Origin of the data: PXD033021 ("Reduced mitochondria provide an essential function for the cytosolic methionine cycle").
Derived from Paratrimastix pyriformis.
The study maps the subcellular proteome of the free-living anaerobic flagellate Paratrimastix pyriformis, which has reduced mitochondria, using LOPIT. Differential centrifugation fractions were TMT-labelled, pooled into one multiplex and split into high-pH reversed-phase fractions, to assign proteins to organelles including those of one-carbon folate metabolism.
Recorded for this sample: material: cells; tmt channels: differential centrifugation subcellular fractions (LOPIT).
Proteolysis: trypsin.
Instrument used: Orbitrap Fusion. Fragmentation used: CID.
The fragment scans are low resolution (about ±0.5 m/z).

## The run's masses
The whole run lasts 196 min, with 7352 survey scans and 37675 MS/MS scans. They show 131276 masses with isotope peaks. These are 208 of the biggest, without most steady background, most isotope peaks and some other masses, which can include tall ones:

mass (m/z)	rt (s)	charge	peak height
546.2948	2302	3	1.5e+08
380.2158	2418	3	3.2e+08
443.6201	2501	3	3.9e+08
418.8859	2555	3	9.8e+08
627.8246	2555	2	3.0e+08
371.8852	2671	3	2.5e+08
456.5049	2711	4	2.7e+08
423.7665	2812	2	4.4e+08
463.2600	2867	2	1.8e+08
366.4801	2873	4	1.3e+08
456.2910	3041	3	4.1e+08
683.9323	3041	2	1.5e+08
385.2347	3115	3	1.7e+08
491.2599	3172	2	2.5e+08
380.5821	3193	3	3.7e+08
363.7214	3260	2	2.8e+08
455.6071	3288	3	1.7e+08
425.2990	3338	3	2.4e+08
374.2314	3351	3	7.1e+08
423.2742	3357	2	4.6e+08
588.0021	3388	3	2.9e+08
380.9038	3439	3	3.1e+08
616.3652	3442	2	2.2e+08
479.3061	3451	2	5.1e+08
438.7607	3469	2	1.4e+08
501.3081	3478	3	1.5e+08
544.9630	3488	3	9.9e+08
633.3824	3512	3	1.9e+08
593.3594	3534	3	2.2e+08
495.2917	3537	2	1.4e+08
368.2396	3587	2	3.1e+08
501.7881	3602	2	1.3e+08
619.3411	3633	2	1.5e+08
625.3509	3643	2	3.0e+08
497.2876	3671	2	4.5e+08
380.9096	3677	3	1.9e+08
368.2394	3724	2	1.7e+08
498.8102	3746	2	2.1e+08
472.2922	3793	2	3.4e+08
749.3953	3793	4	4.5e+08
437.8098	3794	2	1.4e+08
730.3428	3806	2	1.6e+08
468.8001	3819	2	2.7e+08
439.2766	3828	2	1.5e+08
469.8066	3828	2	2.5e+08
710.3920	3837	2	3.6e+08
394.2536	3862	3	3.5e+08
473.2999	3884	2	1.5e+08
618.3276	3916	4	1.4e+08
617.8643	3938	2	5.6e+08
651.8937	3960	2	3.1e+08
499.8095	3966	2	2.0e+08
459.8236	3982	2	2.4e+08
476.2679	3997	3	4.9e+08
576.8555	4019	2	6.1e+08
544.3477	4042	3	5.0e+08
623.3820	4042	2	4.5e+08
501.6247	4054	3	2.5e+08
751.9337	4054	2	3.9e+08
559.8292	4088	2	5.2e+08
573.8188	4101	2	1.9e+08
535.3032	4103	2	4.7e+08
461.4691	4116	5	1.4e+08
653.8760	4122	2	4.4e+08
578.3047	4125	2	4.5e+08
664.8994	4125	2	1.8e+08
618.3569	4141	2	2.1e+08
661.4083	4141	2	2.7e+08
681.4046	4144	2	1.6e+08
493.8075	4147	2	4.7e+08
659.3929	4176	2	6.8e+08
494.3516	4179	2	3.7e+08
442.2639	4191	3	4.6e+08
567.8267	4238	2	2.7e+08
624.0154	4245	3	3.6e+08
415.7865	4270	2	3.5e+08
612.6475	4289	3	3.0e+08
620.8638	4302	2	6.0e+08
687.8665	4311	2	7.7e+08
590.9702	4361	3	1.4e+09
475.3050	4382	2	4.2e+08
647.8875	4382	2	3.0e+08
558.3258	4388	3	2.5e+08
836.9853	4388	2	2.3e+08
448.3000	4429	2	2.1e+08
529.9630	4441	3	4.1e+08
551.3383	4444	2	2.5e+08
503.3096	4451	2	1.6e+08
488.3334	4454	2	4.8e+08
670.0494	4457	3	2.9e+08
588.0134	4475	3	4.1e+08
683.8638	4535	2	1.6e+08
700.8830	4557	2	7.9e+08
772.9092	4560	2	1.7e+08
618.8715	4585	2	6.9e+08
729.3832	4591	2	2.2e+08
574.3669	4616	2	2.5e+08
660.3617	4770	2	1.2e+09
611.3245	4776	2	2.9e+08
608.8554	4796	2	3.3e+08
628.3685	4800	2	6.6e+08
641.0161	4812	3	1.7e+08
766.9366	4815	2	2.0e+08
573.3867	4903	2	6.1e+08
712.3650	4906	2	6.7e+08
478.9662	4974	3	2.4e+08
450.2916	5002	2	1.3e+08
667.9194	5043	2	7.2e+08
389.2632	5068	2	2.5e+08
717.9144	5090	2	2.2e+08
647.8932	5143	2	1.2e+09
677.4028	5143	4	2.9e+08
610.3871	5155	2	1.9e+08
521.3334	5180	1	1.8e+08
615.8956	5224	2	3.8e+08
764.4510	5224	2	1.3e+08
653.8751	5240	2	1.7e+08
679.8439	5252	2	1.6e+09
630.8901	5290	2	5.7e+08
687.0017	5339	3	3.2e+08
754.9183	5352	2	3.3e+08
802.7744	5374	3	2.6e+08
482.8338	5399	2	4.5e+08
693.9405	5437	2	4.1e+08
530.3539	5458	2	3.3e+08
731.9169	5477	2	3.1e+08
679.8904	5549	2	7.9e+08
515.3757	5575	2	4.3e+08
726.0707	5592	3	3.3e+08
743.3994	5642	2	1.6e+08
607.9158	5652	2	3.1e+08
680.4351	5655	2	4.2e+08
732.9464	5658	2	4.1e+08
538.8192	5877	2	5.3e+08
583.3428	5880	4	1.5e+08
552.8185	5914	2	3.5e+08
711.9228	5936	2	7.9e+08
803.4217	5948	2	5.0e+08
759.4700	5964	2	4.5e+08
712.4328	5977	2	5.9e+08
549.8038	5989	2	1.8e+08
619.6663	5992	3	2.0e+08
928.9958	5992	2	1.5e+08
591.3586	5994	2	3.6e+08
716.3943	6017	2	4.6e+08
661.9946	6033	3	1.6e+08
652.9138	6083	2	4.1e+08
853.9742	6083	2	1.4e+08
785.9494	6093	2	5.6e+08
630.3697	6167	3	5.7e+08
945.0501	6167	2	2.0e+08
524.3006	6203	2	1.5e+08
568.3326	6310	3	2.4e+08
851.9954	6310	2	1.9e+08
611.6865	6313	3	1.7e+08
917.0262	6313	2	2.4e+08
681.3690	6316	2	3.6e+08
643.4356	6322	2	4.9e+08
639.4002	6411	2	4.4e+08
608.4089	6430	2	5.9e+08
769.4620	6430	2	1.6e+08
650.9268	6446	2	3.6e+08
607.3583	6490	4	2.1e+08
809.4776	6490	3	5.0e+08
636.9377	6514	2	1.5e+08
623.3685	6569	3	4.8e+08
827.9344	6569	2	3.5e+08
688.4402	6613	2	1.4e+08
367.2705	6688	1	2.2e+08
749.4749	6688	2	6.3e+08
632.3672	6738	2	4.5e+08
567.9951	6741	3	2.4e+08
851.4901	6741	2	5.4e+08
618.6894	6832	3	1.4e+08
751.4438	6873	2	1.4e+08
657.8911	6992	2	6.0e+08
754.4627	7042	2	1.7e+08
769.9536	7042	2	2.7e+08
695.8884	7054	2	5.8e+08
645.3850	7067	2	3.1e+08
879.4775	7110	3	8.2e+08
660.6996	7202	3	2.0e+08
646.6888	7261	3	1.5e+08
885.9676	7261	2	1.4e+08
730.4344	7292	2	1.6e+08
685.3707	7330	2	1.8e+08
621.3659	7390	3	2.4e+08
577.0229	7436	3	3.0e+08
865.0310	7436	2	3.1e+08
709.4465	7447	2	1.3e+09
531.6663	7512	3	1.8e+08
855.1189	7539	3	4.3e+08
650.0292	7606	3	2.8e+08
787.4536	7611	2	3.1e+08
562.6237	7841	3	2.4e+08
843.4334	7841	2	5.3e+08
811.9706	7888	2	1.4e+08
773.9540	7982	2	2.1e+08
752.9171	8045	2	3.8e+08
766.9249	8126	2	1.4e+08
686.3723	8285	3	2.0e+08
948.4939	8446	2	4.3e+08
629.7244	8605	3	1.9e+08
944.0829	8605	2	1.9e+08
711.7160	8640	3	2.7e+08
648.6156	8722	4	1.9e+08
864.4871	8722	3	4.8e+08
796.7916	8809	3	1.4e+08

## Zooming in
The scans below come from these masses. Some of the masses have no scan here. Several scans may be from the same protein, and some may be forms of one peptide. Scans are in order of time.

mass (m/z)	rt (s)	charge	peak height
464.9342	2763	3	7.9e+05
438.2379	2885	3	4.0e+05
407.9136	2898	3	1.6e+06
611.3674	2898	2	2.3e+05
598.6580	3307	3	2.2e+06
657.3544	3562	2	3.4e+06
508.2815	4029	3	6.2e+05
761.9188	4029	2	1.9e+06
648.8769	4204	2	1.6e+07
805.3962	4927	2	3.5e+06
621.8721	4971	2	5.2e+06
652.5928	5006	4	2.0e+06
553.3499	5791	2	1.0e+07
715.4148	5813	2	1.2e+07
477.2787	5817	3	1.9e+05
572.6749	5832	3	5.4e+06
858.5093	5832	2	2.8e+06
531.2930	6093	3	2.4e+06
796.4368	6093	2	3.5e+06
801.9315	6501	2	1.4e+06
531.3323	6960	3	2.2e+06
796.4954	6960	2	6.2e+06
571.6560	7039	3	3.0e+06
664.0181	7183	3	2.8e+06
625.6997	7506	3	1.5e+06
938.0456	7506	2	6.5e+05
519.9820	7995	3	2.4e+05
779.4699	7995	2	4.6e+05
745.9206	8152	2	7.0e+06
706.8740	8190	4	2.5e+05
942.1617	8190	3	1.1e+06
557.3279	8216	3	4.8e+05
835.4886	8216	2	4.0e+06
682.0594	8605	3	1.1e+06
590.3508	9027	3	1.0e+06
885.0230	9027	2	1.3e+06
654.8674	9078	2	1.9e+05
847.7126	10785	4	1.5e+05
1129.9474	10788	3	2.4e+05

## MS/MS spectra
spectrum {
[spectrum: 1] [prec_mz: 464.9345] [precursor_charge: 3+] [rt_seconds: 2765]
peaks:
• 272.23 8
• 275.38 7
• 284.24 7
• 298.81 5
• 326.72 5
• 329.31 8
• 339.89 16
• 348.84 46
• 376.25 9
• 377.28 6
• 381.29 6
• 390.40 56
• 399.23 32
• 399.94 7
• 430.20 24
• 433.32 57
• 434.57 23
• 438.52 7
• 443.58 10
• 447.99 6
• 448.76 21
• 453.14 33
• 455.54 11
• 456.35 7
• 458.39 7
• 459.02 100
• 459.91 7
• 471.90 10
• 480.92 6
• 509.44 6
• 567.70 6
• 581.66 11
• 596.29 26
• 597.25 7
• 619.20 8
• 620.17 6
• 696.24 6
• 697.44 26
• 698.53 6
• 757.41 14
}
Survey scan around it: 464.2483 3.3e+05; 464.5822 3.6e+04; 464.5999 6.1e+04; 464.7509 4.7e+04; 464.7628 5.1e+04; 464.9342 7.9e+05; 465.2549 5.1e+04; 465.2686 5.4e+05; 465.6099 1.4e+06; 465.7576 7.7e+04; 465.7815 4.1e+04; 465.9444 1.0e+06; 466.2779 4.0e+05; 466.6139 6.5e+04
What each peak is:
- 376.25: y1
- 433.32: y2
- 596.29: y3
- 298.81: y3 2+
- 697.44: y4
- 329.31: b1
- 284.24: b3 2+
- 348.84: b4 2+
- 399.23: b5 2+
- 480.92: b6 2+
- 509.44: b7 2+
- 339.89: b4-H2O 2+
- 390.40: b5-H2O 2+
- 471.90: b6-H2O 2+
- 459.02: p-H2O 3+
- 597.25: y3 13C
- 698.53: y4 13C
Call: [+229.1629]-VHTETYGK[+229.1629], probability 99%
Protein: Pre-mRNA-splicing factor RSE1 (PAPYR_6125, A0ABQ8UH97)

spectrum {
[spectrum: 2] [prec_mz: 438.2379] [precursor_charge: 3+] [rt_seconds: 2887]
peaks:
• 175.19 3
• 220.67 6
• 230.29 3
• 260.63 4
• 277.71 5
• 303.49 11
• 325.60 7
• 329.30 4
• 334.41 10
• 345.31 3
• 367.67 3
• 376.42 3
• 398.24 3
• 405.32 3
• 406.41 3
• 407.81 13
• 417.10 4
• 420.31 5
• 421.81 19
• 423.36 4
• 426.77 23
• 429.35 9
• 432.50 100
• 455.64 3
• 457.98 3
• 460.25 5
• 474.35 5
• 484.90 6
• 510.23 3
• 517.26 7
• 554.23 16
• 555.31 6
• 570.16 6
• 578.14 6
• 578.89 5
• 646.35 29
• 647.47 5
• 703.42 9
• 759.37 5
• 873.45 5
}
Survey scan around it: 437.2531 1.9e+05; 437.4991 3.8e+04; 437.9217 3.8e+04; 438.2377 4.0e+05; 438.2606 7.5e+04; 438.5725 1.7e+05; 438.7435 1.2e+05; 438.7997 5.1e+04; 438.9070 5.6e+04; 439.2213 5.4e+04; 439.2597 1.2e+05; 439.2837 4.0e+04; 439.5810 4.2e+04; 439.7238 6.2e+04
What each peak is:
- 175.19: y1
- 220.67: y3 2+
- 554.23: y4
- 277.71: y4 2+
- 334.41: y5 2+
- 329.30: b1
- 460.25: b2
- 517.26: b3
- 646.35: b4
- 759.37: b5
- 873.45: b6
- 432.50: p-H2O 3+
- 555.31: y4 13C
- 647.47: b4 13C
Call: [+229.1629]-VMGELNHQR, probability 99%
Protein: Uncharacterized protein (PAPYR_1102, A0ABQ8UTJ9)

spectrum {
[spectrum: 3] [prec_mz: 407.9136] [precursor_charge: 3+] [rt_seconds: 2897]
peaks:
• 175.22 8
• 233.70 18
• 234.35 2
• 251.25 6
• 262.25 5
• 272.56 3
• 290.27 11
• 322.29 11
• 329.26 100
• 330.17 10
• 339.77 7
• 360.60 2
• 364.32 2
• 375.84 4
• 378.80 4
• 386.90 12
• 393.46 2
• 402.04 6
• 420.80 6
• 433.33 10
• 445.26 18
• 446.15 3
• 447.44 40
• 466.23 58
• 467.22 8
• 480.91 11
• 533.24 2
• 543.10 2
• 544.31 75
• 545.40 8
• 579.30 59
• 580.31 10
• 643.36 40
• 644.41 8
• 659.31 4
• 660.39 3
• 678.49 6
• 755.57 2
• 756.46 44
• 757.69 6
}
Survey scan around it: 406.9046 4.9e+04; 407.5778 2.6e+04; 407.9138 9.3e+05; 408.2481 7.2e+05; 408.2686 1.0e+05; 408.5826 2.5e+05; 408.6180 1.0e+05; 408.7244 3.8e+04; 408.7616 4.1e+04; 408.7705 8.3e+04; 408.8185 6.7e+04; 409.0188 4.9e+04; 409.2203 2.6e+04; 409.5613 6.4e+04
What each peak is:
- 175.22: y1
- 329.26: y3
- 466.23: y4
- 233.70: y4 2+
- 579.30: y5
- 290.27: y5 2+
- 678.49: y6
- 339.77: y6 2+
- 445.26: b2
- 544.31: b3
- 643.36: b4
- 322.29: b4 2+
- 756.46: b5
- 378.80: b5 2+
- 447.44: b6 2+
- 467.22: y4 13C
- 545.40: b3 13C
- 580.31: y5 13C
- 644.41: b4 13C
Call: [+229.1629]-TNVVLHPGR, probability 99%
Protein: Uncharacterized protein (PAPYR_3552, A0ABQ8ULW4)

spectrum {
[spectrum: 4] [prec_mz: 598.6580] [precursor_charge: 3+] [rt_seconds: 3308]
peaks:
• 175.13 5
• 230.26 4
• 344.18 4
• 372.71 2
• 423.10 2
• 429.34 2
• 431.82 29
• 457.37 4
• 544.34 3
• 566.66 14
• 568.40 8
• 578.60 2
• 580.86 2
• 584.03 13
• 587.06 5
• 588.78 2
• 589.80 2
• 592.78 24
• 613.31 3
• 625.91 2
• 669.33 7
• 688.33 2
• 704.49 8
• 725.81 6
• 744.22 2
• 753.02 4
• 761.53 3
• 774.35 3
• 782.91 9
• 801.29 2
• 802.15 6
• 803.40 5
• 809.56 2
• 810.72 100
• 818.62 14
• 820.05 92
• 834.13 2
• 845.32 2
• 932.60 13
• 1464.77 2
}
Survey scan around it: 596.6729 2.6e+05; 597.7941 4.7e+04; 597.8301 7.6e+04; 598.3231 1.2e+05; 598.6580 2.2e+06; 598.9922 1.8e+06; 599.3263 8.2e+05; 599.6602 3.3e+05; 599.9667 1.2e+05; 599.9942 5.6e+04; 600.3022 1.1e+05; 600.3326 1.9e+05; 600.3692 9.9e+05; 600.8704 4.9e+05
What each peak is:
- 175.13: y1
- 761.53: y4
- 431.82: y5 2+
- 625.91: y8 2+
- 669.33: y9 2+
- 725.81: y10 2+
- 344.18: b1
- 457.37: b2
- 544.34: b3
- 704.49: b4
- 803.40: b5
- 932.60: b6
- 753.02: b9 2+
- 810.72: b10 2+
- 429.34: a2
- 592.78: p-H2O 3+
Call: [+229.1629]-NLSC[+57.0215]VETNK[+229.1629]DR, probability 99%
Protein: Importin subunit alpha (PAPYR_3162, A0ABQ8UMY3)

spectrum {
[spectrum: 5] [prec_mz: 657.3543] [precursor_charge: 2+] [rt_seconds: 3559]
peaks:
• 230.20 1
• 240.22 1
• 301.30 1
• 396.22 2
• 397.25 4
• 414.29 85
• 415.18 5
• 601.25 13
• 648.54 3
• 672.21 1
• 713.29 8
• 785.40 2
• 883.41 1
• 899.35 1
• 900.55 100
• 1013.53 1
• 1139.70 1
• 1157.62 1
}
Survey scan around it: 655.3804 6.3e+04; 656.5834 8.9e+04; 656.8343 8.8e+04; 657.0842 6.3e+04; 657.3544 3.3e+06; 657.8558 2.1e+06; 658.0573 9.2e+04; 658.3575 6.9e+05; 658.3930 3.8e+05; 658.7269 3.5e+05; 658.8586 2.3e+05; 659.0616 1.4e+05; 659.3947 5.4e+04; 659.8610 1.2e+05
What each peak is:
- 414.29: y4
- 713.29: y7
- 301.30: b1
- 601.25: b4
- 785.40: b6
- 900.55: b7
- 1139.70: b10
- 396.22: y4-H2O
- 397.25: y4-NH3
- 648.54: p-H2O 2+
- 415.18: y4 13C
Call: [+229.1629]-AANDALDPAAR, probability 99%
Protein: Ubiquitin-activating enzyme E1 1 (PAPYR_7259, A0ABQ8UDI7)

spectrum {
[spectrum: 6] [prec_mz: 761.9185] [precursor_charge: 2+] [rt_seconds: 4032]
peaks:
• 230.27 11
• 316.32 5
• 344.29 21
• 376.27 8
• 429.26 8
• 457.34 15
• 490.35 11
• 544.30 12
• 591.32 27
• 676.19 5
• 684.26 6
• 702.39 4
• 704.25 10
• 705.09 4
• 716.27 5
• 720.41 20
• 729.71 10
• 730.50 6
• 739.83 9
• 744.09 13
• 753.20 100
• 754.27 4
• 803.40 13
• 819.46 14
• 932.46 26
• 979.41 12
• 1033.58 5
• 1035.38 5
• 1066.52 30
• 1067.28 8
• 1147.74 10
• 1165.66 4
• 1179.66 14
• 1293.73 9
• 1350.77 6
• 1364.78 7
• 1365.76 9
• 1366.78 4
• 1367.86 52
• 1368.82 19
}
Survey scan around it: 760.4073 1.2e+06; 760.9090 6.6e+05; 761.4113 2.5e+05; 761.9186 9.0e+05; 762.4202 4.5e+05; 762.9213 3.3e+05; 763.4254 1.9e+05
Against scan 4, the neutral mass is about 271.13 Da lighter. Shared peaks include scan 4's b1, b2, b3, b4, b5 and b6. Moved by the same mass: scan 4's y4 to 490.35 (y2 here).
What each peak is:
- 376.27: y1
- 490.35: y2
- 591.32: y3
- 720.41: y4
- 819.46: y5
- 979.41: y6
- 1066.52: y7
- 1179.66: y8
- 344.29: b1
- 457.34: b2
- 544.30: b3
- 704.25: b4
- 803.40: b5
- 932.46: b6
- 1033.58: b7
- 1147.74: b8
- 702.39: y4-H2O
- 316.32: a1
- 429.26: a2
- 753.20: p-H2O 2+
- 705.09: b4 13C
Call: [+229.1629]-NLSC[+57.0215]VETNK[+229.1629], probability 99%
Protein: Importin subunit alpha (PAPYR_3162, A0ABQ8UMY3)

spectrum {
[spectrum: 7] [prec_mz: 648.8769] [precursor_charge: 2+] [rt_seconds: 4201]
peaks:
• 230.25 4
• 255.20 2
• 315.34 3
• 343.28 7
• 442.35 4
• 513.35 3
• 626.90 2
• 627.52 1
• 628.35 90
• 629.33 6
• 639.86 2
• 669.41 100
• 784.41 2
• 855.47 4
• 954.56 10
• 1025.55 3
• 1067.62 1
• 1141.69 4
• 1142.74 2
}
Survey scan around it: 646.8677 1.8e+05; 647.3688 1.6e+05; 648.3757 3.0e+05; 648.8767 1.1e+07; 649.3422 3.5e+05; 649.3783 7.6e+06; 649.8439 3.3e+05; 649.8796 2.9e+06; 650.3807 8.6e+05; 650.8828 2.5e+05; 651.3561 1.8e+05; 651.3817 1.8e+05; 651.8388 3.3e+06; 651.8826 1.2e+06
What each peak is:
- 669.41: y7
- 784.41: y8
- 855.47: y9
- 442.35: b2
- 513.35: b3
- 628.35: b4
- 1025.55: b9
- 255.20: y2-NH3
- 315.34: a1
- 954.56: y10 or b8
- 639.86: p-H2O 2+
- 629.33: b4 13C
Call: [+229.1629]-IVADPATGAPR, probability 99%
Protein: Pre-mRNA-splicing factor RSE1 (PAPYR_6125, A0ABQ8UH97)

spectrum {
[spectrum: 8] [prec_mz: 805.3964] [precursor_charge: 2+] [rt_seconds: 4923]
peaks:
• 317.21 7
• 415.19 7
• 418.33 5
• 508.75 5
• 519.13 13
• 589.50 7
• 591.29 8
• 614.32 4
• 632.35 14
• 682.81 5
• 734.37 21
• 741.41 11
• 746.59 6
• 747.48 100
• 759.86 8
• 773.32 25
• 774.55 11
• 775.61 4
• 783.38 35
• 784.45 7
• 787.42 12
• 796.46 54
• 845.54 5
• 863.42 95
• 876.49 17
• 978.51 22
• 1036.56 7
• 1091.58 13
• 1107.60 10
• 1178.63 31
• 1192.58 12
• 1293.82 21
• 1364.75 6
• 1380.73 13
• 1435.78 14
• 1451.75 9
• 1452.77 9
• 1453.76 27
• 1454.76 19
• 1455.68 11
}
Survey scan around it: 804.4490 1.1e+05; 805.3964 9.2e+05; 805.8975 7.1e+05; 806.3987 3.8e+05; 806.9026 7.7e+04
What each peak is:
- 734.37: y6
- 863.42: y7
- 978.51: y8
- 1091.58: y9
- 1192.58: y10
- 1293.82: y11
- 317.21: b1
- 418.33: b2
- 632.35: b4
- 747.48: b5
- 876.49: b6
- 1036.56: b7
- 1107.60: b8
- 1178.63: b9
- 1364.75: b10
- 1435.78: b11
- 415.19: y3-NH3
- 845.54: y7-H2O
- 614.32: b4-H2O
- 796.46: p-H2O 2+
Call: [+229.1629]-STTLDEC[+57.0215]AAWAR, probability 99%
Protein: Ubiquitin-activating enzyme E1 1 (PAPYR_7259, A0ABQ8UDI7)

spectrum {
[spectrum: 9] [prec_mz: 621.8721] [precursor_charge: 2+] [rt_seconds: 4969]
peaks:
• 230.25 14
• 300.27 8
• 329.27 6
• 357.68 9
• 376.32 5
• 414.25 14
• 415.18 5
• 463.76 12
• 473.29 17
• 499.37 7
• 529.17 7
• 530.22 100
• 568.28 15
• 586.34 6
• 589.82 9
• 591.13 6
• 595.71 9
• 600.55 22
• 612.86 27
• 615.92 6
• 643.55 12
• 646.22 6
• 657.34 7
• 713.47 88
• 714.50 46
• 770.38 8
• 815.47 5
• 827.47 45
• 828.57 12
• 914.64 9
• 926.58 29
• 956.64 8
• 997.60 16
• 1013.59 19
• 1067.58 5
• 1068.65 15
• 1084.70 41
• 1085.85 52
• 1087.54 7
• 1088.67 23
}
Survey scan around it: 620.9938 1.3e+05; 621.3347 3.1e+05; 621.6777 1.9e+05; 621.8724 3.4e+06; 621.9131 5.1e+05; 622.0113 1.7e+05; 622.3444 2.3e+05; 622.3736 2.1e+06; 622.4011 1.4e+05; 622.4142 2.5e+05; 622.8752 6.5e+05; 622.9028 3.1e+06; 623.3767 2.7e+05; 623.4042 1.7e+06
What each peak is:
- 600.55: y6
- 713.47: y7
- 956.64: y10
- 530.22: b4
- 827.47: b7
- 926.58: b8
- 997.60: b9
- 1068.65: b10
- 300.27: y3-NH3
- 612.86: p-H2O 2+
Call: [+229.1629]-GGADIALVAAR, probability 99%
Protein: Uncharacterized protein (PAPYR_3552, A0ABQ8ULW4)

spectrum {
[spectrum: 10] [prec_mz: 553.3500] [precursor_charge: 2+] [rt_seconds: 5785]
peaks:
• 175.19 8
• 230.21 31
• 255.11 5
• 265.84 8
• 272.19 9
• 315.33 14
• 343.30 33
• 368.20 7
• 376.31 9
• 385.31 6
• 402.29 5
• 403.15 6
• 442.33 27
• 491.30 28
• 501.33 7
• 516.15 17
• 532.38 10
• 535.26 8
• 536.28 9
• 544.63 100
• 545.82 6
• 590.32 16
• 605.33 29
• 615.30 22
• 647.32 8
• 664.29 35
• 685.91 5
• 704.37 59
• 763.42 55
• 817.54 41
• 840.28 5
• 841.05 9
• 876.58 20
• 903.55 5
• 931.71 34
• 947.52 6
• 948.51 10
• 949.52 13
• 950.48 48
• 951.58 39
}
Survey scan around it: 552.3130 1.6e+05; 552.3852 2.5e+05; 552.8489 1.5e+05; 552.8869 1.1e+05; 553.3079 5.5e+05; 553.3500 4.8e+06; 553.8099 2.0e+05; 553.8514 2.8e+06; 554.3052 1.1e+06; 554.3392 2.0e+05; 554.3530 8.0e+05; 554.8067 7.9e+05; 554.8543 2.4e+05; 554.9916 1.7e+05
What each peak is:
- 175.19: y1
- 402.29: y3
- 501.33: y4
- 664.29: y5
- 763.42: y6
- 343.30: b1
- 442.33: b2
- 605.33: b3
- 704.37: b4
- 817.54: b5
- 931.71: b6
- 272.19: y2-NH3
- 385.31: y3-NH3
- 647.32: y5-NH3
- 315.33: a1
- 903.55: a6
- 544.63: p-H2O 2+
Call: [+229.1629]-LVYVLNR, probability 99%
Protein: Pre-mRNA-splicing factor RSE1 (PAPYR_6125, A0ABQ8UH97)

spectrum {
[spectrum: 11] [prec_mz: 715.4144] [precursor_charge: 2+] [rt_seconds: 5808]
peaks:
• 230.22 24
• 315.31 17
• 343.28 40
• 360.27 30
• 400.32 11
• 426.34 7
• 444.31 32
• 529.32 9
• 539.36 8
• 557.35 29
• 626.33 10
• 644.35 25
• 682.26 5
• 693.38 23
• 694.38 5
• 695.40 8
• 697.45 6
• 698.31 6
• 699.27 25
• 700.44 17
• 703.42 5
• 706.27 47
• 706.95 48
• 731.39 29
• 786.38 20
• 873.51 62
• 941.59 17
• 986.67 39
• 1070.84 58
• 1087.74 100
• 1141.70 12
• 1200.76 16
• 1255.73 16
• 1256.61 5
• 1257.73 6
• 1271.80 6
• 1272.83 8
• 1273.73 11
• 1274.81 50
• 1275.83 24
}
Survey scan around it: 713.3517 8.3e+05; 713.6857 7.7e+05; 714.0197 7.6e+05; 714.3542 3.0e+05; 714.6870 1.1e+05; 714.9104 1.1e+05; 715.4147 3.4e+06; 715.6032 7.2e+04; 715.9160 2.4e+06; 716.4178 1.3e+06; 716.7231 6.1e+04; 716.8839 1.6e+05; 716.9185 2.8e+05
What each peak is:
- 360.27: y3
- 699.27: y6
- 786.38: y7
- 873.51: y8
- 986.67: y9
- 1087.74: y10
- 343.28: b1
- 444.31: b2
- 557.35: b3
- 644.35: b4
- 731.39: b5
- 941.59: b7
- 1070.84: b8
- 1141.70: b9
- 1255.73: b10
- 682.26: y6-NH3
- 426.34: b2-H2O
- 539.36: b3-H2O
- 626.33: b4-H2O
- 315.31: a1
- 529.32: a3
- 703.42: a5
- 706.27: p-H2O 2+
- 1256.61: b10 13C
Call: [+229.1629]-LTISSPLEANR, probability 99%
Protein: Pre-mRNA-splicing factor RSE1 (PAPYR_6125, A0ABQ8UH97)

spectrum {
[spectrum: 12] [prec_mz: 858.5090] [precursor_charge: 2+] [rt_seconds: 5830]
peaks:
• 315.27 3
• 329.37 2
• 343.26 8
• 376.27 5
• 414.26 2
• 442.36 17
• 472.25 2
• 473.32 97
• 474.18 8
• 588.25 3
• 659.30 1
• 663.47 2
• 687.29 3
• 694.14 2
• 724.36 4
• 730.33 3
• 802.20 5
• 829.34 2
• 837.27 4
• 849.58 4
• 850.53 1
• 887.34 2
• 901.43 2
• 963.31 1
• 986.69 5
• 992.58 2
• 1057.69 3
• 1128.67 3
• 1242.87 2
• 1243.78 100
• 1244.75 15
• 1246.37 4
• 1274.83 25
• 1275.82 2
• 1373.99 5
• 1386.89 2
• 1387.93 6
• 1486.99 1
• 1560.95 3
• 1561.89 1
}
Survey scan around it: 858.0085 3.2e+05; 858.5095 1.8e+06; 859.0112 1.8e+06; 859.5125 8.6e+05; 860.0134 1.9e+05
What each peak is:
- 376.27: y1
- 473.32: y2
- 588.25: y3
- 659.30: y4
- 730.33: y5
- 992.58: y7
- 1274.83: y10
- 1373.99: y11
- 687.29: y11 2+
- 343.26: b1
- 442.36: b2
- 724.36: b5
- 986.69: b7
- 1057.69: b8
- 1128.67: b9
- 1243.78: b10
- 315.27: a1
- 414.26: a2
- 849.58: p-H2O 2+
- 474.18: y2 13C
- 1244.75: b10 13C
- 1275.82: y10 13C
Call: [+229.1629]-IVPGQYVAADPK[+229.1629], probability 99%
Protein: Pre-mRNA-splicing factor RSE1 (PAPYR_6125, A0ABQ8UH97)

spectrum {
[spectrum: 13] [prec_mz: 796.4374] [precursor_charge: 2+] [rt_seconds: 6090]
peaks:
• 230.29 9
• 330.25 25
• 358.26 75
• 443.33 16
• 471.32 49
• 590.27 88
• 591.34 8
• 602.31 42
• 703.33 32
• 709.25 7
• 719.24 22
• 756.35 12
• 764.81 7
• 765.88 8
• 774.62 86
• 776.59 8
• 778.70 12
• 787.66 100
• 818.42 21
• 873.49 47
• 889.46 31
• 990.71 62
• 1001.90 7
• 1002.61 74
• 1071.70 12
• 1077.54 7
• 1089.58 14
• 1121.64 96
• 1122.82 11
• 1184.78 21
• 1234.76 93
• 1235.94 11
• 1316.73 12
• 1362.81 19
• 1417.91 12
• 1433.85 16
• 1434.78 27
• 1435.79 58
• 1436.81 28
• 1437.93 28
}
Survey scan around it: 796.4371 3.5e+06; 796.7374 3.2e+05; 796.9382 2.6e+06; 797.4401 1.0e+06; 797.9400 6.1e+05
What each peak is:
- 590.27: y5
- 719.24: y6
- 818.42: y7
- 889.46: y8
- 990.71: y9
- 1121.64: y10
- 1234.76: y11
- 358.26: b1
- 471.32: b2
- 602.31: b3
- 703.33: b4
- 774.62: b5
- 873.49: b6
- 1002.61: b7
- 1089.58: b8
- 1316.73: b10
- 1417.91: b11
- 756.35: b5-H2O
- 1071.70: b8-H2O
- 1184.78: b9-H2O
- 330.25: a1
- 443.33: a2
- 787.66: p-H2O 2+
- 591.34: y5 13C
- 1122.82: y10 13C
- 1235.94: y11 13C
Call: [+229.1629]-QIMTAVESLNTR, probability 99%
Protein: Ubiquitin-activating enzyme E1 1 (PAPYR_7259, A0ABQ8UDI7)

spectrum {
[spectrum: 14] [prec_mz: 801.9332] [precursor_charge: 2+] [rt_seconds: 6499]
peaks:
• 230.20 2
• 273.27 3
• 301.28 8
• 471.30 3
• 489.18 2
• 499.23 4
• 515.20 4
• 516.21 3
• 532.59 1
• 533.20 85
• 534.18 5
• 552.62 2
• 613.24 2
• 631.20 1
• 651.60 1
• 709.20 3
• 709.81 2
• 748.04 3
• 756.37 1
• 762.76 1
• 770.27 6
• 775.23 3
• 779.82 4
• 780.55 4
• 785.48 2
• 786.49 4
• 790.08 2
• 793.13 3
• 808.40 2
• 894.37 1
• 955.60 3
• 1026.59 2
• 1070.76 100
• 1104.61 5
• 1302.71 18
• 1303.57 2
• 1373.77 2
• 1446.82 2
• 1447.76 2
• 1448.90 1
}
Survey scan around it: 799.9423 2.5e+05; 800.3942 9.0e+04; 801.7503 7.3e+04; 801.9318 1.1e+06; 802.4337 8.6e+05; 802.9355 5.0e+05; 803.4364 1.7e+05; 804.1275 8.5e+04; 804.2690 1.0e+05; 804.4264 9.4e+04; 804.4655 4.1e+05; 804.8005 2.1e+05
What each peak is:
- 533.20: y4
- 1104.61: y9
- 1302.71: y11
- 301.28: b1
- 499.23: b3
- 808.40: b6
- 955.60: b7
- 1070.76: b8
- 515.20: y4-H2O
- 273.27: a1
- 471.30: a3
- 780.55: a6
- 793.13: p-H2O 2+
- 534.18: y4 13C
- 1303.57: y11 13C
Call: [+229.1629]-APTPLVFDPTC[+57.0215]R, probability 80% or another sequence or form, probability 20%
Protein: Ubiquitin-activating enzyme E1 1 (PAPYR_7259, A0ABQ8UDI7), if the peptide is right

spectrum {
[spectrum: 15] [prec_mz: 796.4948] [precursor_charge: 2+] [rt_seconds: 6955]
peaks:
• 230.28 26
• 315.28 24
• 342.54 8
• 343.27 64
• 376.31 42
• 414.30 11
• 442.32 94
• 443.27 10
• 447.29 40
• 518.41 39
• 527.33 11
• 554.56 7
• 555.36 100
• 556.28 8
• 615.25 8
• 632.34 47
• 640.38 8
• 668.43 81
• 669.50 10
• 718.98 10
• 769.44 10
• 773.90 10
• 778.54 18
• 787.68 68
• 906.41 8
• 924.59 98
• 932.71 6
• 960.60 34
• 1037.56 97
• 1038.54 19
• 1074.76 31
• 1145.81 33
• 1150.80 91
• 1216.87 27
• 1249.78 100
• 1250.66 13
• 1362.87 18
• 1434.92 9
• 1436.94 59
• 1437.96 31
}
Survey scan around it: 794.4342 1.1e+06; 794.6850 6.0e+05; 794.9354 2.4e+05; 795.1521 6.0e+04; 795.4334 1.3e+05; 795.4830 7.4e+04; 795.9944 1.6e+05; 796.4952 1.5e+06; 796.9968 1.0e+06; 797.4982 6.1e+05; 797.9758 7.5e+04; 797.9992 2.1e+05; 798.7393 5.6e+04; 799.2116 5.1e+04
What each peak is:
- 376.31: y1
- 447.29: y2
- 518.41: y3
- 632.34: y4
- 924.59: y6
- 1037.56: y7
- 1150.80: y8
- 1249.78: y9
- 343.27: b1
- 442.32: b2
- 555.36: b3
- 668.43: b4
- 960.60: b6
- 1074.76: b7
- 1145.81: b8
- 1216.87: b9
- 615.25: y4-NH3
- 778.54: y5-NH3
- 906.41: y6-H2O
- 315.28: a1
- 414.30: a2
- 527.33: a3
- 640.38: a4
- 932.71: a6
- 787.68: p-H2O 2+
- 443.27: b2 13C
- 556.28: b3 13C
- 669.50: b4 13C
- 1038.54: y7 13C
- 1250.66: y9 13C
Call: [+229.1629]-IVILEYNAAK[+229.1629], probability 99%
Protein: Pre-mRNA-splicing factor RSE1 (PAPYR_6125, A0ABQ8UH97)

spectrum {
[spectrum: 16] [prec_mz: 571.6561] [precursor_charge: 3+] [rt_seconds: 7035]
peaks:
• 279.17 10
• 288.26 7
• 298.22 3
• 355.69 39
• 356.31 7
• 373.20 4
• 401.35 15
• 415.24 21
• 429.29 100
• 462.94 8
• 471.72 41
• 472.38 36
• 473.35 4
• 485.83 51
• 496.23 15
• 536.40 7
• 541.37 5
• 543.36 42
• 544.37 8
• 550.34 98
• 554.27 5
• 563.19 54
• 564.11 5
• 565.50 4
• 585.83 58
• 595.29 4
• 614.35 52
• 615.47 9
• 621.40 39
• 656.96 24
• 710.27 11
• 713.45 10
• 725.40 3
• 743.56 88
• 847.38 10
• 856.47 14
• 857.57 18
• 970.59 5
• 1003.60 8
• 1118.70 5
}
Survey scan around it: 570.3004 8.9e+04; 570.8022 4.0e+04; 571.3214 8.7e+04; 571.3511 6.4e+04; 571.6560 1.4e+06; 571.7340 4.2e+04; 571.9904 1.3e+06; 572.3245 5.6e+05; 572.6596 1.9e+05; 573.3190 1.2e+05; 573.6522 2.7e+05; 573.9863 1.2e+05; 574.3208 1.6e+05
What each peak is:
- 288.26: y2
- 401.35: y3
- 472.38: y4
- 543.36: y5
- 614.35: y6
- 743.56: y7
- 856.47: y8
- 1003.60: y9
- 1118.70: y10
- 496.23: b2
- 595.29: b3
- 298.22: b3 2+
- 710.27: b4
- 355.69: b4 2+
- 857.57: b5
- 970.59: b6
- 485.83: b6 2+
- 550.34: b7 2+
- 585.83: b8 2+
- 621.40: b9 2+
- 656.96: b10 2+
- 713.45: b11 2+
- 725.40: y7-H2O
- 541.37: b7-H2O 2+
- 473.35: y4 13C
- 544.37: y5 13C
- 615.47: y6 13C
Call: [+229.1629]-EHVDFIEAAALLR, probability 99%
Protein: Ubiquitin-activating enzyme E1 1 (PAPYR_7259, A0ABQ8UDI7)

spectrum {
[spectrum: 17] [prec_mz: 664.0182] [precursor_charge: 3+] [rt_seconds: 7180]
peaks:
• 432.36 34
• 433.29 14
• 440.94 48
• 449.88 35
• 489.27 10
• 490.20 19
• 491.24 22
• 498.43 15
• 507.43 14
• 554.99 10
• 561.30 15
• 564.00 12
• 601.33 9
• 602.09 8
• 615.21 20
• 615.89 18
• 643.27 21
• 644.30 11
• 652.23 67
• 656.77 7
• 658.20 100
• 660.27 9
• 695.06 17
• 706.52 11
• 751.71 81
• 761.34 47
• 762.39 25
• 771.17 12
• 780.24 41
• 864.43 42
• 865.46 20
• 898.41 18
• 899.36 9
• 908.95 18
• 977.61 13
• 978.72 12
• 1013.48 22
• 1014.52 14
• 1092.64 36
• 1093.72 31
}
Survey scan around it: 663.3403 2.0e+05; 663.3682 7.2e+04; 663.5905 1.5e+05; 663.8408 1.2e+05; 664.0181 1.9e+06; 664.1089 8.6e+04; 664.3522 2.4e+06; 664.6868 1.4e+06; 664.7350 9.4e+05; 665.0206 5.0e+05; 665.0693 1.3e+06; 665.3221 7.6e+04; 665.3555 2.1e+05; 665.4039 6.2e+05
What each peak is:
- 432.36: y3
- 561.30: y4
- 660.27: y5
- 761.34: y6
- 898.41: y7
- 449.88: y7 2+
- 1013.48: y8
- 507.43: y8 2+
- 564.00: y9 2+
- 491.24: b2
- 864.43: b5
- 977.61: b6
- 1092.64: b7
- 615.21: b8 2+
- 780.24: b11 2+
- 908.95: b13 2+
- 643.27: y5-NH3
- 498.43: y8-H2O 2+
- 554.99: y9-H2O 2+
- 656.77: b9-H2O 2+
- 706.52: b10-H2O 2+
- 658.20: p-H2O 3+
- 644.30: y5-NH3 13C
- 762.39: y6 13C
- 865.46: b5 13C
- 899.36: y7 13C
- 1014.52: y8 13C
- 1093.72: b7 13C
Call: [+229.1629]-NFPYLIDHTVEWAR, probability 99%
Protein: Ubiquitin-activating enzyme E1 1 (PAPYR_7259, A0ABQ8UDI7)

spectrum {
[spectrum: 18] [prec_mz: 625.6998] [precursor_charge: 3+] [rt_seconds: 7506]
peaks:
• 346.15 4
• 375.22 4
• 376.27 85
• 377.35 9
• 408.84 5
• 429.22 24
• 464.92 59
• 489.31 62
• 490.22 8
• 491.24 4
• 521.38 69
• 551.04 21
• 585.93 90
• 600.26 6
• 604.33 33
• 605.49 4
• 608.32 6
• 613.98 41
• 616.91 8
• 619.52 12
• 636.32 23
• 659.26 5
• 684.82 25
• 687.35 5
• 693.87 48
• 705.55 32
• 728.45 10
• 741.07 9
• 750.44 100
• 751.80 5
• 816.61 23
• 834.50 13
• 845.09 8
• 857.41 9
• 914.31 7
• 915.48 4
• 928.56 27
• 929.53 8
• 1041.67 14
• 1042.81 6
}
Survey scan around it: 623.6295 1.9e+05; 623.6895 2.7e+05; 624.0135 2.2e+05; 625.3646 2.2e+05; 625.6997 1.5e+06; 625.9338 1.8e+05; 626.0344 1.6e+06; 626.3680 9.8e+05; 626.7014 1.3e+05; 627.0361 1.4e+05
What each peak is:
- 376.27: y1
- 489.31: y2
- 604.33: y3
- 705.55: y4
- 834.50: y5
- 600.26: b4
- 728.45: b5
- 857.41: b6
- 429.22: b6 2+
- 928.56: b7
- 464.92: b7 2+
- 1041.67: b8
- 521.38: b8 2+
- 585.93: b9 2+
- 636.32: b10 2+
- 693.87: b11 2+
- 750.44: b12 2+
- 687.35: y4-H2O
- 684.82: b11-H2O 2+
- 377.35: y1 13C
- 490.22: y2 13C
- 605.49: y3 13C
- 1042.81: b8 13C
Call: [+229.1629]-VTGLQEALETDLK[+229.1629], probability 99%
Protein: Ubiquitin-activating enzyme E1 1 (PAPYR_7259, A0ABQ8UDI7)

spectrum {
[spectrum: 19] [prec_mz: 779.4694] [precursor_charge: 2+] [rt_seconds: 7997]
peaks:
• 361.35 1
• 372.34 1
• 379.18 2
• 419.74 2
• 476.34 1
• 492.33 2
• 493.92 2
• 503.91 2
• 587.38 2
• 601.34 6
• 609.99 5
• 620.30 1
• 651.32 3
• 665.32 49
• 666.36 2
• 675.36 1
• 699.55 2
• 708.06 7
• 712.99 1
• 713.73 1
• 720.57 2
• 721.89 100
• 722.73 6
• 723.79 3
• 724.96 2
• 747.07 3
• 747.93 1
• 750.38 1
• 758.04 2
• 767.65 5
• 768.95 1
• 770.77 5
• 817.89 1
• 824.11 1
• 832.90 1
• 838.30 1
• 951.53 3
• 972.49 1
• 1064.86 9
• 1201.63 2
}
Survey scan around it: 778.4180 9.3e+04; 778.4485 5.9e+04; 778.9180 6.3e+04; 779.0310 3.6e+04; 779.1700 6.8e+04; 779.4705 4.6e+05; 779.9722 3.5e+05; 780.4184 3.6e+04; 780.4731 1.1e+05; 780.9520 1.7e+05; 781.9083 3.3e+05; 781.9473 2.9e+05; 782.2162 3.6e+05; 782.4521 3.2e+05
What each peak is:
- 951.53: b7
- 1064.86: b8
- 601.34: b9 2+
- 665.32: b10 2+
- 721.89: b11 2+
Call: [+229.1629]-AAPLQQILHQLP, probability 90%
Protein: U6 snRNA-associated Sm-like protein LSm8 (LSM8, A0ABQ8UC49)

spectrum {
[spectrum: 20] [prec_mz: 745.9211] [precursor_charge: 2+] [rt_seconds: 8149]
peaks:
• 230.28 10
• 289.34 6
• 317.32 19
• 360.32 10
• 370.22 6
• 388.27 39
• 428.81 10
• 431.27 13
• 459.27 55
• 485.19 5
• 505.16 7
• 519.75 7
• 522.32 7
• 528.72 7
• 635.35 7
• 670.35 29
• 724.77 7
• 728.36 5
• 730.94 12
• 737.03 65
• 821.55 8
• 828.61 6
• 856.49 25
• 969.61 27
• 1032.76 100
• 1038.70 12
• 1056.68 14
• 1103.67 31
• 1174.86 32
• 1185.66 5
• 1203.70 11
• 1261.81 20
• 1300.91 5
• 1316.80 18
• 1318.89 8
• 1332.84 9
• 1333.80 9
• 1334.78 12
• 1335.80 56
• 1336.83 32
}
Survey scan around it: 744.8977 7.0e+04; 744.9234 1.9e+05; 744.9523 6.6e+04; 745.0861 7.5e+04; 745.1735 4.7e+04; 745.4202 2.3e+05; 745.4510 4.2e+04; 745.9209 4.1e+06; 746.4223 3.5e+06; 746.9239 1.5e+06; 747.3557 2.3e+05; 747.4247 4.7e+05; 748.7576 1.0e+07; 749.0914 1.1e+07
What each peak is:
- 522.32: y4
- 635.35: y5
- 821.55: y6
- 1032.76: y8
- 1103.67: y9
- 1174.86: y10
- 317.32: b1
- 388.27: b2
- 459.27: b3
- 670.35: b5
- 856.49: b6
- 969.61: b7
- 1056.68: b8
- 1203.70: b9
- 1316.80: b10
- 370.22: b2-H2O
- 1038.70: b8-H2O
- 1185.66: b9-H2O
- 289.34: a1
- 360.32: a2
- 431.27: a3
- 828.61: a6
- 737.03: p-H2O 2+
Call: [+229.1629]-SAAPNWLSFLR, probability 99%
Protein: Pre-mRNA-splicing factor RSE1 (PAPYR_6125, A0ABQ8UH97)

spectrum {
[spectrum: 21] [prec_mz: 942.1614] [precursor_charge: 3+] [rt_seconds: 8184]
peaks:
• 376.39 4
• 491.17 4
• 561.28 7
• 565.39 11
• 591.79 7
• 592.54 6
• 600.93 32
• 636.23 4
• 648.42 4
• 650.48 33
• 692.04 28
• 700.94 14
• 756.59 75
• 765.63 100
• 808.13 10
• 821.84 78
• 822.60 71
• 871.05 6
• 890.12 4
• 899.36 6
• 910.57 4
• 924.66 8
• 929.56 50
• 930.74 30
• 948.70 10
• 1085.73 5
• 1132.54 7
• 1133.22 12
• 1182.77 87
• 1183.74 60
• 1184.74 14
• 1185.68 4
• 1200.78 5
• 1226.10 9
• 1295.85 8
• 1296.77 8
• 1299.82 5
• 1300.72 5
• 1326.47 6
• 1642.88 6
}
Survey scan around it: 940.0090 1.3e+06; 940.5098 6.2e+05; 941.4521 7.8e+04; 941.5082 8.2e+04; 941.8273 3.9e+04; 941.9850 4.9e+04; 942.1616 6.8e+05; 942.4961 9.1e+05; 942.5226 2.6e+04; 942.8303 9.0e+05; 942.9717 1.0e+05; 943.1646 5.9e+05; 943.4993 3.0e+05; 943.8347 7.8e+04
What each peak is:
- 561.28: y4
- 929.56: y8
- 1085.73: y10
- 1182.77: y11
- 1295.85: y12
- 648.42: y12 2+
- 565.39: b8 2+
- 1200.78: b9
- 600.93: b9 2+
- 1299.82: b10
- 650.48: b10 2+
- 700.94: b11 2+
- 765.63: b12 2+
- 1642.88: b13
- 821.84: b13 2+
- 899.36: b15 2+
- 948.70: b16 2+
- 1132.54: b20 2+
- 1226.10: b21 2+
- 692.04: b11-H2O 2+
- 756.59: b12-H2O 2+
- 890.12: b15-H2O 2+
- 930.74: y8 13C
- 1183.74: y11 13C
- 1296.77: y12 13C
- 1300.72: b10 13C
Call: [+229.1629]-HGMNVTEMAVTELPGVPTAVWTVR, probability 90%
Protein: Pre-mRNA-splicing factor RSE1 (PAPYR_6125, A0ABQ8UH97)

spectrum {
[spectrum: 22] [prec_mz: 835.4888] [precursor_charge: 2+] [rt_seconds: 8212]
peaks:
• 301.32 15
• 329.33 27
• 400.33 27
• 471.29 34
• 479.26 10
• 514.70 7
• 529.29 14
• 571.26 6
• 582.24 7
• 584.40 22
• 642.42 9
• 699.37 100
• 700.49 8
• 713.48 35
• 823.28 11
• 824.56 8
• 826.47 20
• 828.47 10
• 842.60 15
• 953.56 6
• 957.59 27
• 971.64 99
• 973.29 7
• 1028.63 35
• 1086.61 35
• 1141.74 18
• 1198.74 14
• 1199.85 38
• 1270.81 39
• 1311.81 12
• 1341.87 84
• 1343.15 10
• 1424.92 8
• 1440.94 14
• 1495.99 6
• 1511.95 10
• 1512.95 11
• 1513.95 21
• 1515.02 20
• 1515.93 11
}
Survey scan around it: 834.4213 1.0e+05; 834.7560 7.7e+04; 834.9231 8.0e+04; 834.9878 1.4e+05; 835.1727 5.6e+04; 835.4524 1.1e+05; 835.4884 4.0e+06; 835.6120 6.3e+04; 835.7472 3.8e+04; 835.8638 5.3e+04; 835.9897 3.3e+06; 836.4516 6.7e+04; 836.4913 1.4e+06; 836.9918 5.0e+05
What each peak is:
- 529.29: y5
- 642.42: y6
- 713.48: y7
- 842.60: y8
- 971.64: y9
- 1086.61: y10
- 1199.85: y11
- 1270.81: y12
- 1341.87: y13
- 329.33: b1
- 400.33: b2
- 471.29: b3
- 584.40: b4
- 699.37: b5
- 828.47: b6
- 957.59: b7
- 1028.63: b8
- 1141.74: b9
- 1198.74: b10
- 1311.81: b11
- 1424.92: b12
- 1495.99: b13
- 824.56: y8-H2O
- 953.56: y9-H2O
- 301.32: a1
- 826.47: p-H2O 2+
- 700.49: b5 13C
Call: [+229.1629]-VAALDEEAIGLLAR, probability 99%
Protein: Ubiquitin-activating enzyme E1 1 (PAPYR_7259, A0ABQ8UDI7)

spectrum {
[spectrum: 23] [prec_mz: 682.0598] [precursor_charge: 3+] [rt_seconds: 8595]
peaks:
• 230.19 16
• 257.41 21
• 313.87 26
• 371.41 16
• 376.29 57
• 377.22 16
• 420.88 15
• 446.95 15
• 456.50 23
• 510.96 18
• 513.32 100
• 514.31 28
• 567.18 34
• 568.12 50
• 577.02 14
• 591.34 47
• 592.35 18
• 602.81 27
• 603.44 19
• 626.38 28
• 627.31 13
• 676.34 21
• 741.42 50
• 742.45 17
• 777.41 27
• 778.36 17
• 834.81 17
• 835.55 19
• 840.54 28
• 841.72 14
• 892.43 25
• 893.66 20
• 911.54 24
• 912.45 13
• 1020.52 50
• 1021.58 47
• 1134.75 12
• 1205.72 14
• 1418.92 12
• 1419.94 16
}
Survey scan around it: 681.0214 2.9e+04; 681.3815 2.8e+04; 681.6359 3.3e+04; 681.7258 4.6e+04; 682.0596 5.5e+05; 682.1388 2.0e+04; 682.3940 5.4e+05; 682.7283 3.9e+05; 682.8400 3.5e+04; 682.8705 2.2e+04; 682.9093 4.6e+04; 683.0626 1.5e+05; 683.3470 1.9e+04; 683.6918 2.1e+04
What each peak is:
- 376.29: y1
- 513.32: y2
- 257.41: y2 2+
- 626.38: y3
- 313.87: y3 2+
- 741.42: y4
- 371.41: y4 2+
- 840.54: y5
- 420.88: y5 2+
- 911.54: y6
- 456.50: y6 2+
- 577.02: y8 2+
- 591.34: b3
- 777.41: b4
- 892.43: b5
- 1020.52: b6
- 510.96: b6 2+
- 567.18: b7 2+
- 602.81: b8 2+
- 834.81: b12 2+ or y12 2+
- 676.34: p-H2O 3+
- 514.31: y2 13C
- 592.35: b3 13C
- 627.31: y3 13C
- 742.45: y4 13C
- 778.36: b4 13C
- 841.72: y5 13C
- 912.45: y6 13C
Call: [+229.1629]-FTIWDQIAVDLHK[+229.1629], probability 99%
Protein: Ubiquitin-activating enzyme E1 1 (PAPYR_7259, A0ABQ8UDI7)

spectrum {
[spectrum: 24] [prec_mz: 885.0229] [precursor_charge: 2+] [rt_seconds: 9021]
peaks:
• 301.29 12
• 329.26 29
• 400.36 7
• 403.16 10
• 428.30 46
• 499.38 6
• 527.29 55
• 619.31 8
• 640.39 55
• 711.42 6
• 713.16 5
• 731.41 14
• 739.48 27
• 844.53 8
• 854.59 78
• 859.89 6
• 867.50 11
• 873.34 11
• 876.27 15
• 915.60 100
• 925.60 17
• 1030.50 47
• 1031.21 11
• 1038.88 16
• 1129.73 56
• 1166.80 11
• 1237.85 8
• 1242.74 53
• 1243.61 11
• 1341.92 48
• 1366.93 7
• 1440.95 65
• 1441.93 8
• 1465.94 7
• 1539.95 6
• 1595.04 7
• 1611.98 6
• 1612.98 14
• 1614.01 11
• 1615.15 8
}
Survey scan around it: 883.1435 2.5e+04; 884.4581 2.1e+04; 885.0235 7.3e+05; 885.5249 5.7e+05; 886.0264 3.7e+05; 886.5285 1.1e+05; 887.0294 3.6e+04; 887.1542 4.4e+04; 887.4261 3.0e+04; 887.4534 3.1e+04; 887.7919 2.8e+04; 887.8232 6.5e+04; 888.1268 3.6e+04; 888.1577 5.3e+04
What each peak is:
- 403.16: y3
- 731.41: y6
- 844.53: y7
- 915.60: y8
- 1030.50: y9
- 1129.73: y10
- 1242.74: y11
- 1341.92: y12
- 1440.95: y13
- 329.26: b1
- 428.30: b2
- 527.29: b3
- 640.39: b4
- 739.48: b5
- 854.59: b6
- 925.60: b7
- 1038.88: b8
- 1166.80: b9
- 1237.85: b10
- 1366.93: b11
- 1465.94: b12
- 1595.04: b13
- 301.29: a1
- 400.36: a2
- 499.38: a3
- 711.42: a5
- 876.27: p-H2O 2+
- 1243.61: y11 13C
- 1441.93: y13 13C
Call: [+229.1629]-VVVLVDALQAEVER, probability 99%
Protein: Ubiquitin-activating enzyme E1 1 (PAPYR_7259, A0ABQ8UDI7)

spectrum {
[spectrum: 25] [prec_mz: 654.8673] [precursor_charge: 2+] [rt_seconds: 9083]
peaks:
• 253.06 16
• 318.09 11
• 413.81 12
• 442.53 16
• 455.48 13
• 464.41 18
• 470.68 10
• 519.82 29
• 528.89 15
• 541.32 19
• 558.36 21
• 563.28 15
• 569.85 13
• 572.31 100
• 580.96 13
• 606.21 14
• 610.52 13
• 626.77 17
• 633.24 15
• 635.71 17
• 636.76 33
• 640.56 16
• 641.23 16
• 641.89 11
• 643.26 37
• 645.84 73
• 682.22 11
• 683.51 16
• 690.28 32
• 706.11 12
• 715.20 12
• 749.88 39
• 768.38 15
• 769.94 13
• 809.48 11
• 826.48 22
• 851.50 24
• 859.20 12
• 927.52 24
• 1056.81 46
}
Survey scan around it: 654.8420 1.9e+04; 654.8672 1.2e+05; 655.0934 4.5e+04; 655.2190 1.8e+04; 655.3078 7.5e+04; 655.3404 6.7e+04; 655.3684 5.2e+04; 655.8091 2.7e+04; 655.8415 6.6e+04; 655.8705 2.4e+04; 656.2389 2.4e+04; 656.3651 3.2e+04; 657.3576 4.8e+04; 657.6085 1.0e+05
What each peak is:
- 253.06: y2
- 768.38: y7
- 541.32: b3
- 826.48: b6
- 927.52: b7
- 645.84: p-H2O 2+
Call: [+229.1629]-IVVGDLTESF, probability 99%
Protein: Pre-mRNA-splicing factor RSE1 (PAPYR_6125, A0ABQ8UH97)

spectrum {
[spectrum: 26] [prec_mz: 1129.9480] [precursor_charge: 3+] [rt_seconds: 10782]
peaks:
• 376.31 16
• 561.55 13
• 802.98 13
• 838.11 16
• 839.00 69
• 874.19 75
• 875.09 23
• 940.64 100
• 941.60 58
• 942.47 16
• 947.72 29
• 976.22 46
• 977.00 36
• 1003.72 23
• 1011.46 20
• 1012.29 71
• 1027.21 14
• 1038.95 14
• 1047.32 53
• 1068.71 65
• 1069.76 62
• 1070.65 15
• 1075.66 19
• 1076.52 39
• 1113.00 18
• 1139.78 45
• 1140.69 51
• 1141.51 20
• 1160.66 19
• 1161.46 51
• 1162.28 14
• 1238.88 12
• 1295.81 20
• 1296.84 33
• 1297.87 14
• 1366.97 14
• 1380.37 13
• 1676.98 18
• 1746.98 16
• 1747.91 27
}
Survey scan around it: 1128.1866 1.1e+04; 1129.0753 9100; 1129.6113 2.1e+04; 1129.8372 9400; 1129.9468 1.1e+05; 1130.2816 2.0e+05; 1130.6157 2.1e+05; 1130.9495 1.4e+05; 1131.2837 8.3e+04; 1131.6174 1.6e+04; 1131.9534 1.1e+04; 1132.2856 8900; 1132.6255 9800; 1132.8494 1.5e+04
What each peak is:
- 376.31: y1
- 940.64: y7
- 1068.71: y8
- 1139.78: y9
- 1238.88: y10
- 1295.81: y11
- 1366.97: y12
- 802.98: b12 2+
- 1746.98: b14
- 874.19: b14 2+
- 947.72: b15 2+
- 976.22: b16 2+
- 1011.46: b17 2+
- 1047.32: b18 2+
- 1075.66: b19 2+
- 1160.66: b21 2+
- 941.60: y7 13C
Call: [+229.1629]-SLSNLC[+57.0215]VDDELEAAFGAAGVAQPLVALAK[+229.1629], probability 90%
Protein: Importin subunit alpha (PAPYR_3162, A0ABQ8UMY3)

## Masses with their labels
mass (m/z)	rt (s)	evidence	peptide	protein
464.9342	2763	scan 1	[+229.1629]-VHTETYGK[+229.1629]	Pre-mRNA-splicing factor RSE1 (A0ABQ8UH97)
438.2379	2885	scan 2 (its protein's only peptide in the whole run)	[+229.1629]-VMGELNHQR	Uncharacterized protein (A0ABQ8UTJ9) (rests on one peptide)
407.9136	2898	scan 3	[+229.1629]-TNVVLHPGR	Uncharacterized protein (A0ABQ8ULW4)
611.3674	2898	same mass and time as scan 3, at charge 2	[+229.1629]-TNVVLHPGR	Uncharacterized protein (A0ABQ8ULW4)
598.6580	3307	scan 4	[+229.1629]-NLSC[+57.0215]VETNK[+229.1629]DR	Importin subunit alpha (A0ABQ8UMY3)
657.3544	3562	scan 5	[+229.1629]-AANDALDPAAR	Ubiquitin-activating enzyme E1 1 (A0ABQ8UDI7)
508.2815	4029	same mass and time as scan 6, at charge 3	[+229.1629]-NLSC[+57.0215]VETNK[+229.1629]	Importin subunit alpha (A0ABQ8UMY3)
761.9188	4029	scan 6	[+229.1629]-NLSC[+57.0215]VETNK[+229.1629]	Importin subunit alpha (A0ABQ8UMY3)
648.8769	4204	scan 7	[+229.1629]-IVADPATGAPR	Pre-mRNA-splicing factor RSE1 (A0ABQ8UH97)
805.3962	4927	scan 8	[+229.1629]-STTLDEC[+57.0215]AAWAR	Ubiquitin-activating enzyme E1 1 (A0ABQ8UDI7)
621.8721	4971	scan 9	[+229.1629]-GGADIALVAAR	Uncharacterized protein (A0ABQ8ULW4)
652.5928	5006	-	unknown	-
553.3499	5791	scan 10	[+229.1629]-LVYVLNR	Pre-mRNA-splicing factor RSE1 (A0ABQ8UH97)
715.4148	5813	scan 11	[+229.1629]-LTISSPLEANR	Pre-mRNA-splicing factor RSE1 (A0ABQ8UH97)
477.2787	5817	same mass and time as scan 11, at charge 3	[+229.1629]-LTISSPLEANR	Pre-mRNA-splicing factor RSE1 (A0ABQ8UH97)
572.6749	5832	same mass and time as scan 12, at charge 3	[+229.1629]-IVPGQYVAADPK[+229.1629]	Pre-mRNA-splicing factor RSE1 (A0ABQ8UH97)
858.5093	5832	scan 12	[+229.1629]-IVPGQYVAADPK[+229.1629]	Pre-mRNA-splicing factor RSE1 (A0ABQ8UH97)
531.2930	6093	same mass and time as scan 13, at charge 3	[+229.1629]-QIMTAVESLNTR	Ubiquitin-activating enzyme E1 1 (A0ABQ8UDI7)
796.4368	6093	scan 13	[+229.1629]-QIMTAVESLNTR	Ubiquitin-activating enzyme E1 1 (A0ABQ8UDI7)
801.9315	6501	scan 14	[+229.1629]-APTPLVFDPTC[+57.0215]R (uncertain)	Ubiquitin-activating enzyme E1 1 (A0ABQ8UDI7), if the peptide is right
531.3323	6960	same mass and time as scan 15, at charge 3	[+229.1629]-IVILEYNAAK[+229.1629]	Pre-mRNA-splicing factor RSE1 (A0ABQ8UH97)
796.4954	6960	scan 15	[+229.1629]-IVILEYNAAK[+229.1629]	Pre-mRNA-splicing factor RSE1 (A0ABQ8UH97)
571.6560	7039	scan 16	[+229.1629]-EHVDFIEAAALLR	Ubiquitin-activating enzyme E1 1 (A0ABQ8UDI7)
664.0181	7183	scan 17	[+229.1629]-NFPYLIDHTVEWAR	Ubiquitin-activating enzyme E1 1 (A0ABQ8UDI7)
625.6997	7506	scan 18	[+229.1629]-VTGLQEALETDLK[+229.1629]	Ubiquitin-activating enzyme E1 1 (A0ABQ8UDI7)
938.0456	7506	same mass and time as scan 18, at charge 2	[+229.1629]-VTGLQEALETDLK[+229.1629]	Ubiquitin-activating enzyme E1 1 (A0ABQ8UDI7)
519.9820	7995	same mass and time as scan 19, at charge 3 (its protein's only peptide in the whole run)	[+229.1629]-AAPLQQILHQLP	LSM8 (rests on one peptide)
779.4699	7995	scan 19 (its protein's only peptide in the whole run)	[+229.1629]-AAPLQQILHQLP	LSM8 (rests on one peptide)
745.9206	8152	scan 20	[+229.1629]-SAAPNWLSFLR	Pre-mRNA-splicing factor RSE1 (A0ABQ8UH97)
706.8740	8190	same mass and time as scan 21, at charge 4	[+229.1629]-HGMNVTEMAVTELPGVPTAVWTVR	Pre-mRNA-splicing factor RSE1 (A0ABQ8UH97)
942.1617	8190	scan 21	[+229.1629]-HGMNVTEMAVTELPGVPTAVWTVR	Pre-mRNA-splicing factor RSE1 (A0ABQ8UH97)
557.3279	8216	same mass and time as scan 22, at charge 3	[+229.1629]-VAALDEEAIGLLAR	Ubiquitin-activating enzyme E1 1 (A0ABQ8UDI7)
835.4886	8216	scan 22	[+229.1629]-VAALDEEAIGLLAR	Ubiquitin-activating enzyme E1 1 (A0ABQ8UDI7)
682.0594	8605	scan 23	[+229.1629]-FTIWDQIAVDLHK[+229.1629]	Ubiquitin-activating enzyme E1 1 (A0ABQ8UDI7)
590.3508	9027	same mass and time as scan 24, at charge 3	[+229.1629]-VVVLVDALQAEVER	Ubiquitin-activating enzyme E1 1 (A0ABQ8UDI7)
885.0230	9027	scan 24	[+229.1629]-VVVLVDALQAEVER	Ubiquitin-activating enzyme E1 1 (A0ABQ8UDI7)
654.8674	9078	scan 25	[+229.1629]-IVVGDLTESF	Pre-mRNA-splicing factor RSE1 (A0ABQ8UH97)
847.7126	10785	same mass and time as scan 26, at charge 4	[+229.1629]-SLSNLC[+57.0215]VDDELEAAFGAAGVAQPLVALAK[+229.1629]	Importin subunit alpha (A0ABQ8UMY3)
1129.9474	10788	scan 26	[+229.1629]-SLSNLC[+57.0215]VDDELEAAFGAAGVAQPLVALAK[+229.1629]	Importin subunit alpha (A0ABQ8UMY3)

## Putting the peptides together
- Scans 1, 7, 10, 11, 12, 15, 20, 21 and 25: 9 peptides of Pre-mRNA-splicing factor RSE1 (PAPYR_6125, A0ABQ8UH97). These scans cover residues 89-98, 104-111, 117-128, 142-148, 154-164, 420-443, 847-857, 932-942 and 1006-1015 of its 1169 residues.
- Scans 3 and 9: 2 peptides of Uncharacterized protein (PAPYR_3552, A0ABQ8ULW4). These scans cover residues 512-522 and 615-623 of its 683 residues.
- Scans 4, 6 and 26: 3 peptides of Importin subunit alpha (PAPYR_3162, A0ABQ8UMY3). These scans cover residues 263-291 and 311-321 of its 513 residues.
- Scans 5, 8, 13, 16, 17, 18, 22, 23 and 24: 9 peptides of Ubiquitin-activating enzyme E1 1 (PAPYR_7259, A0ABQ8UDI7). These scans cover residues 127-140, 421-445, 708-721, 772-783, 832-844, 1040-1052, 1215-1227 and 1232-1243 of its 1390 residues. Scan 14 may belong here too.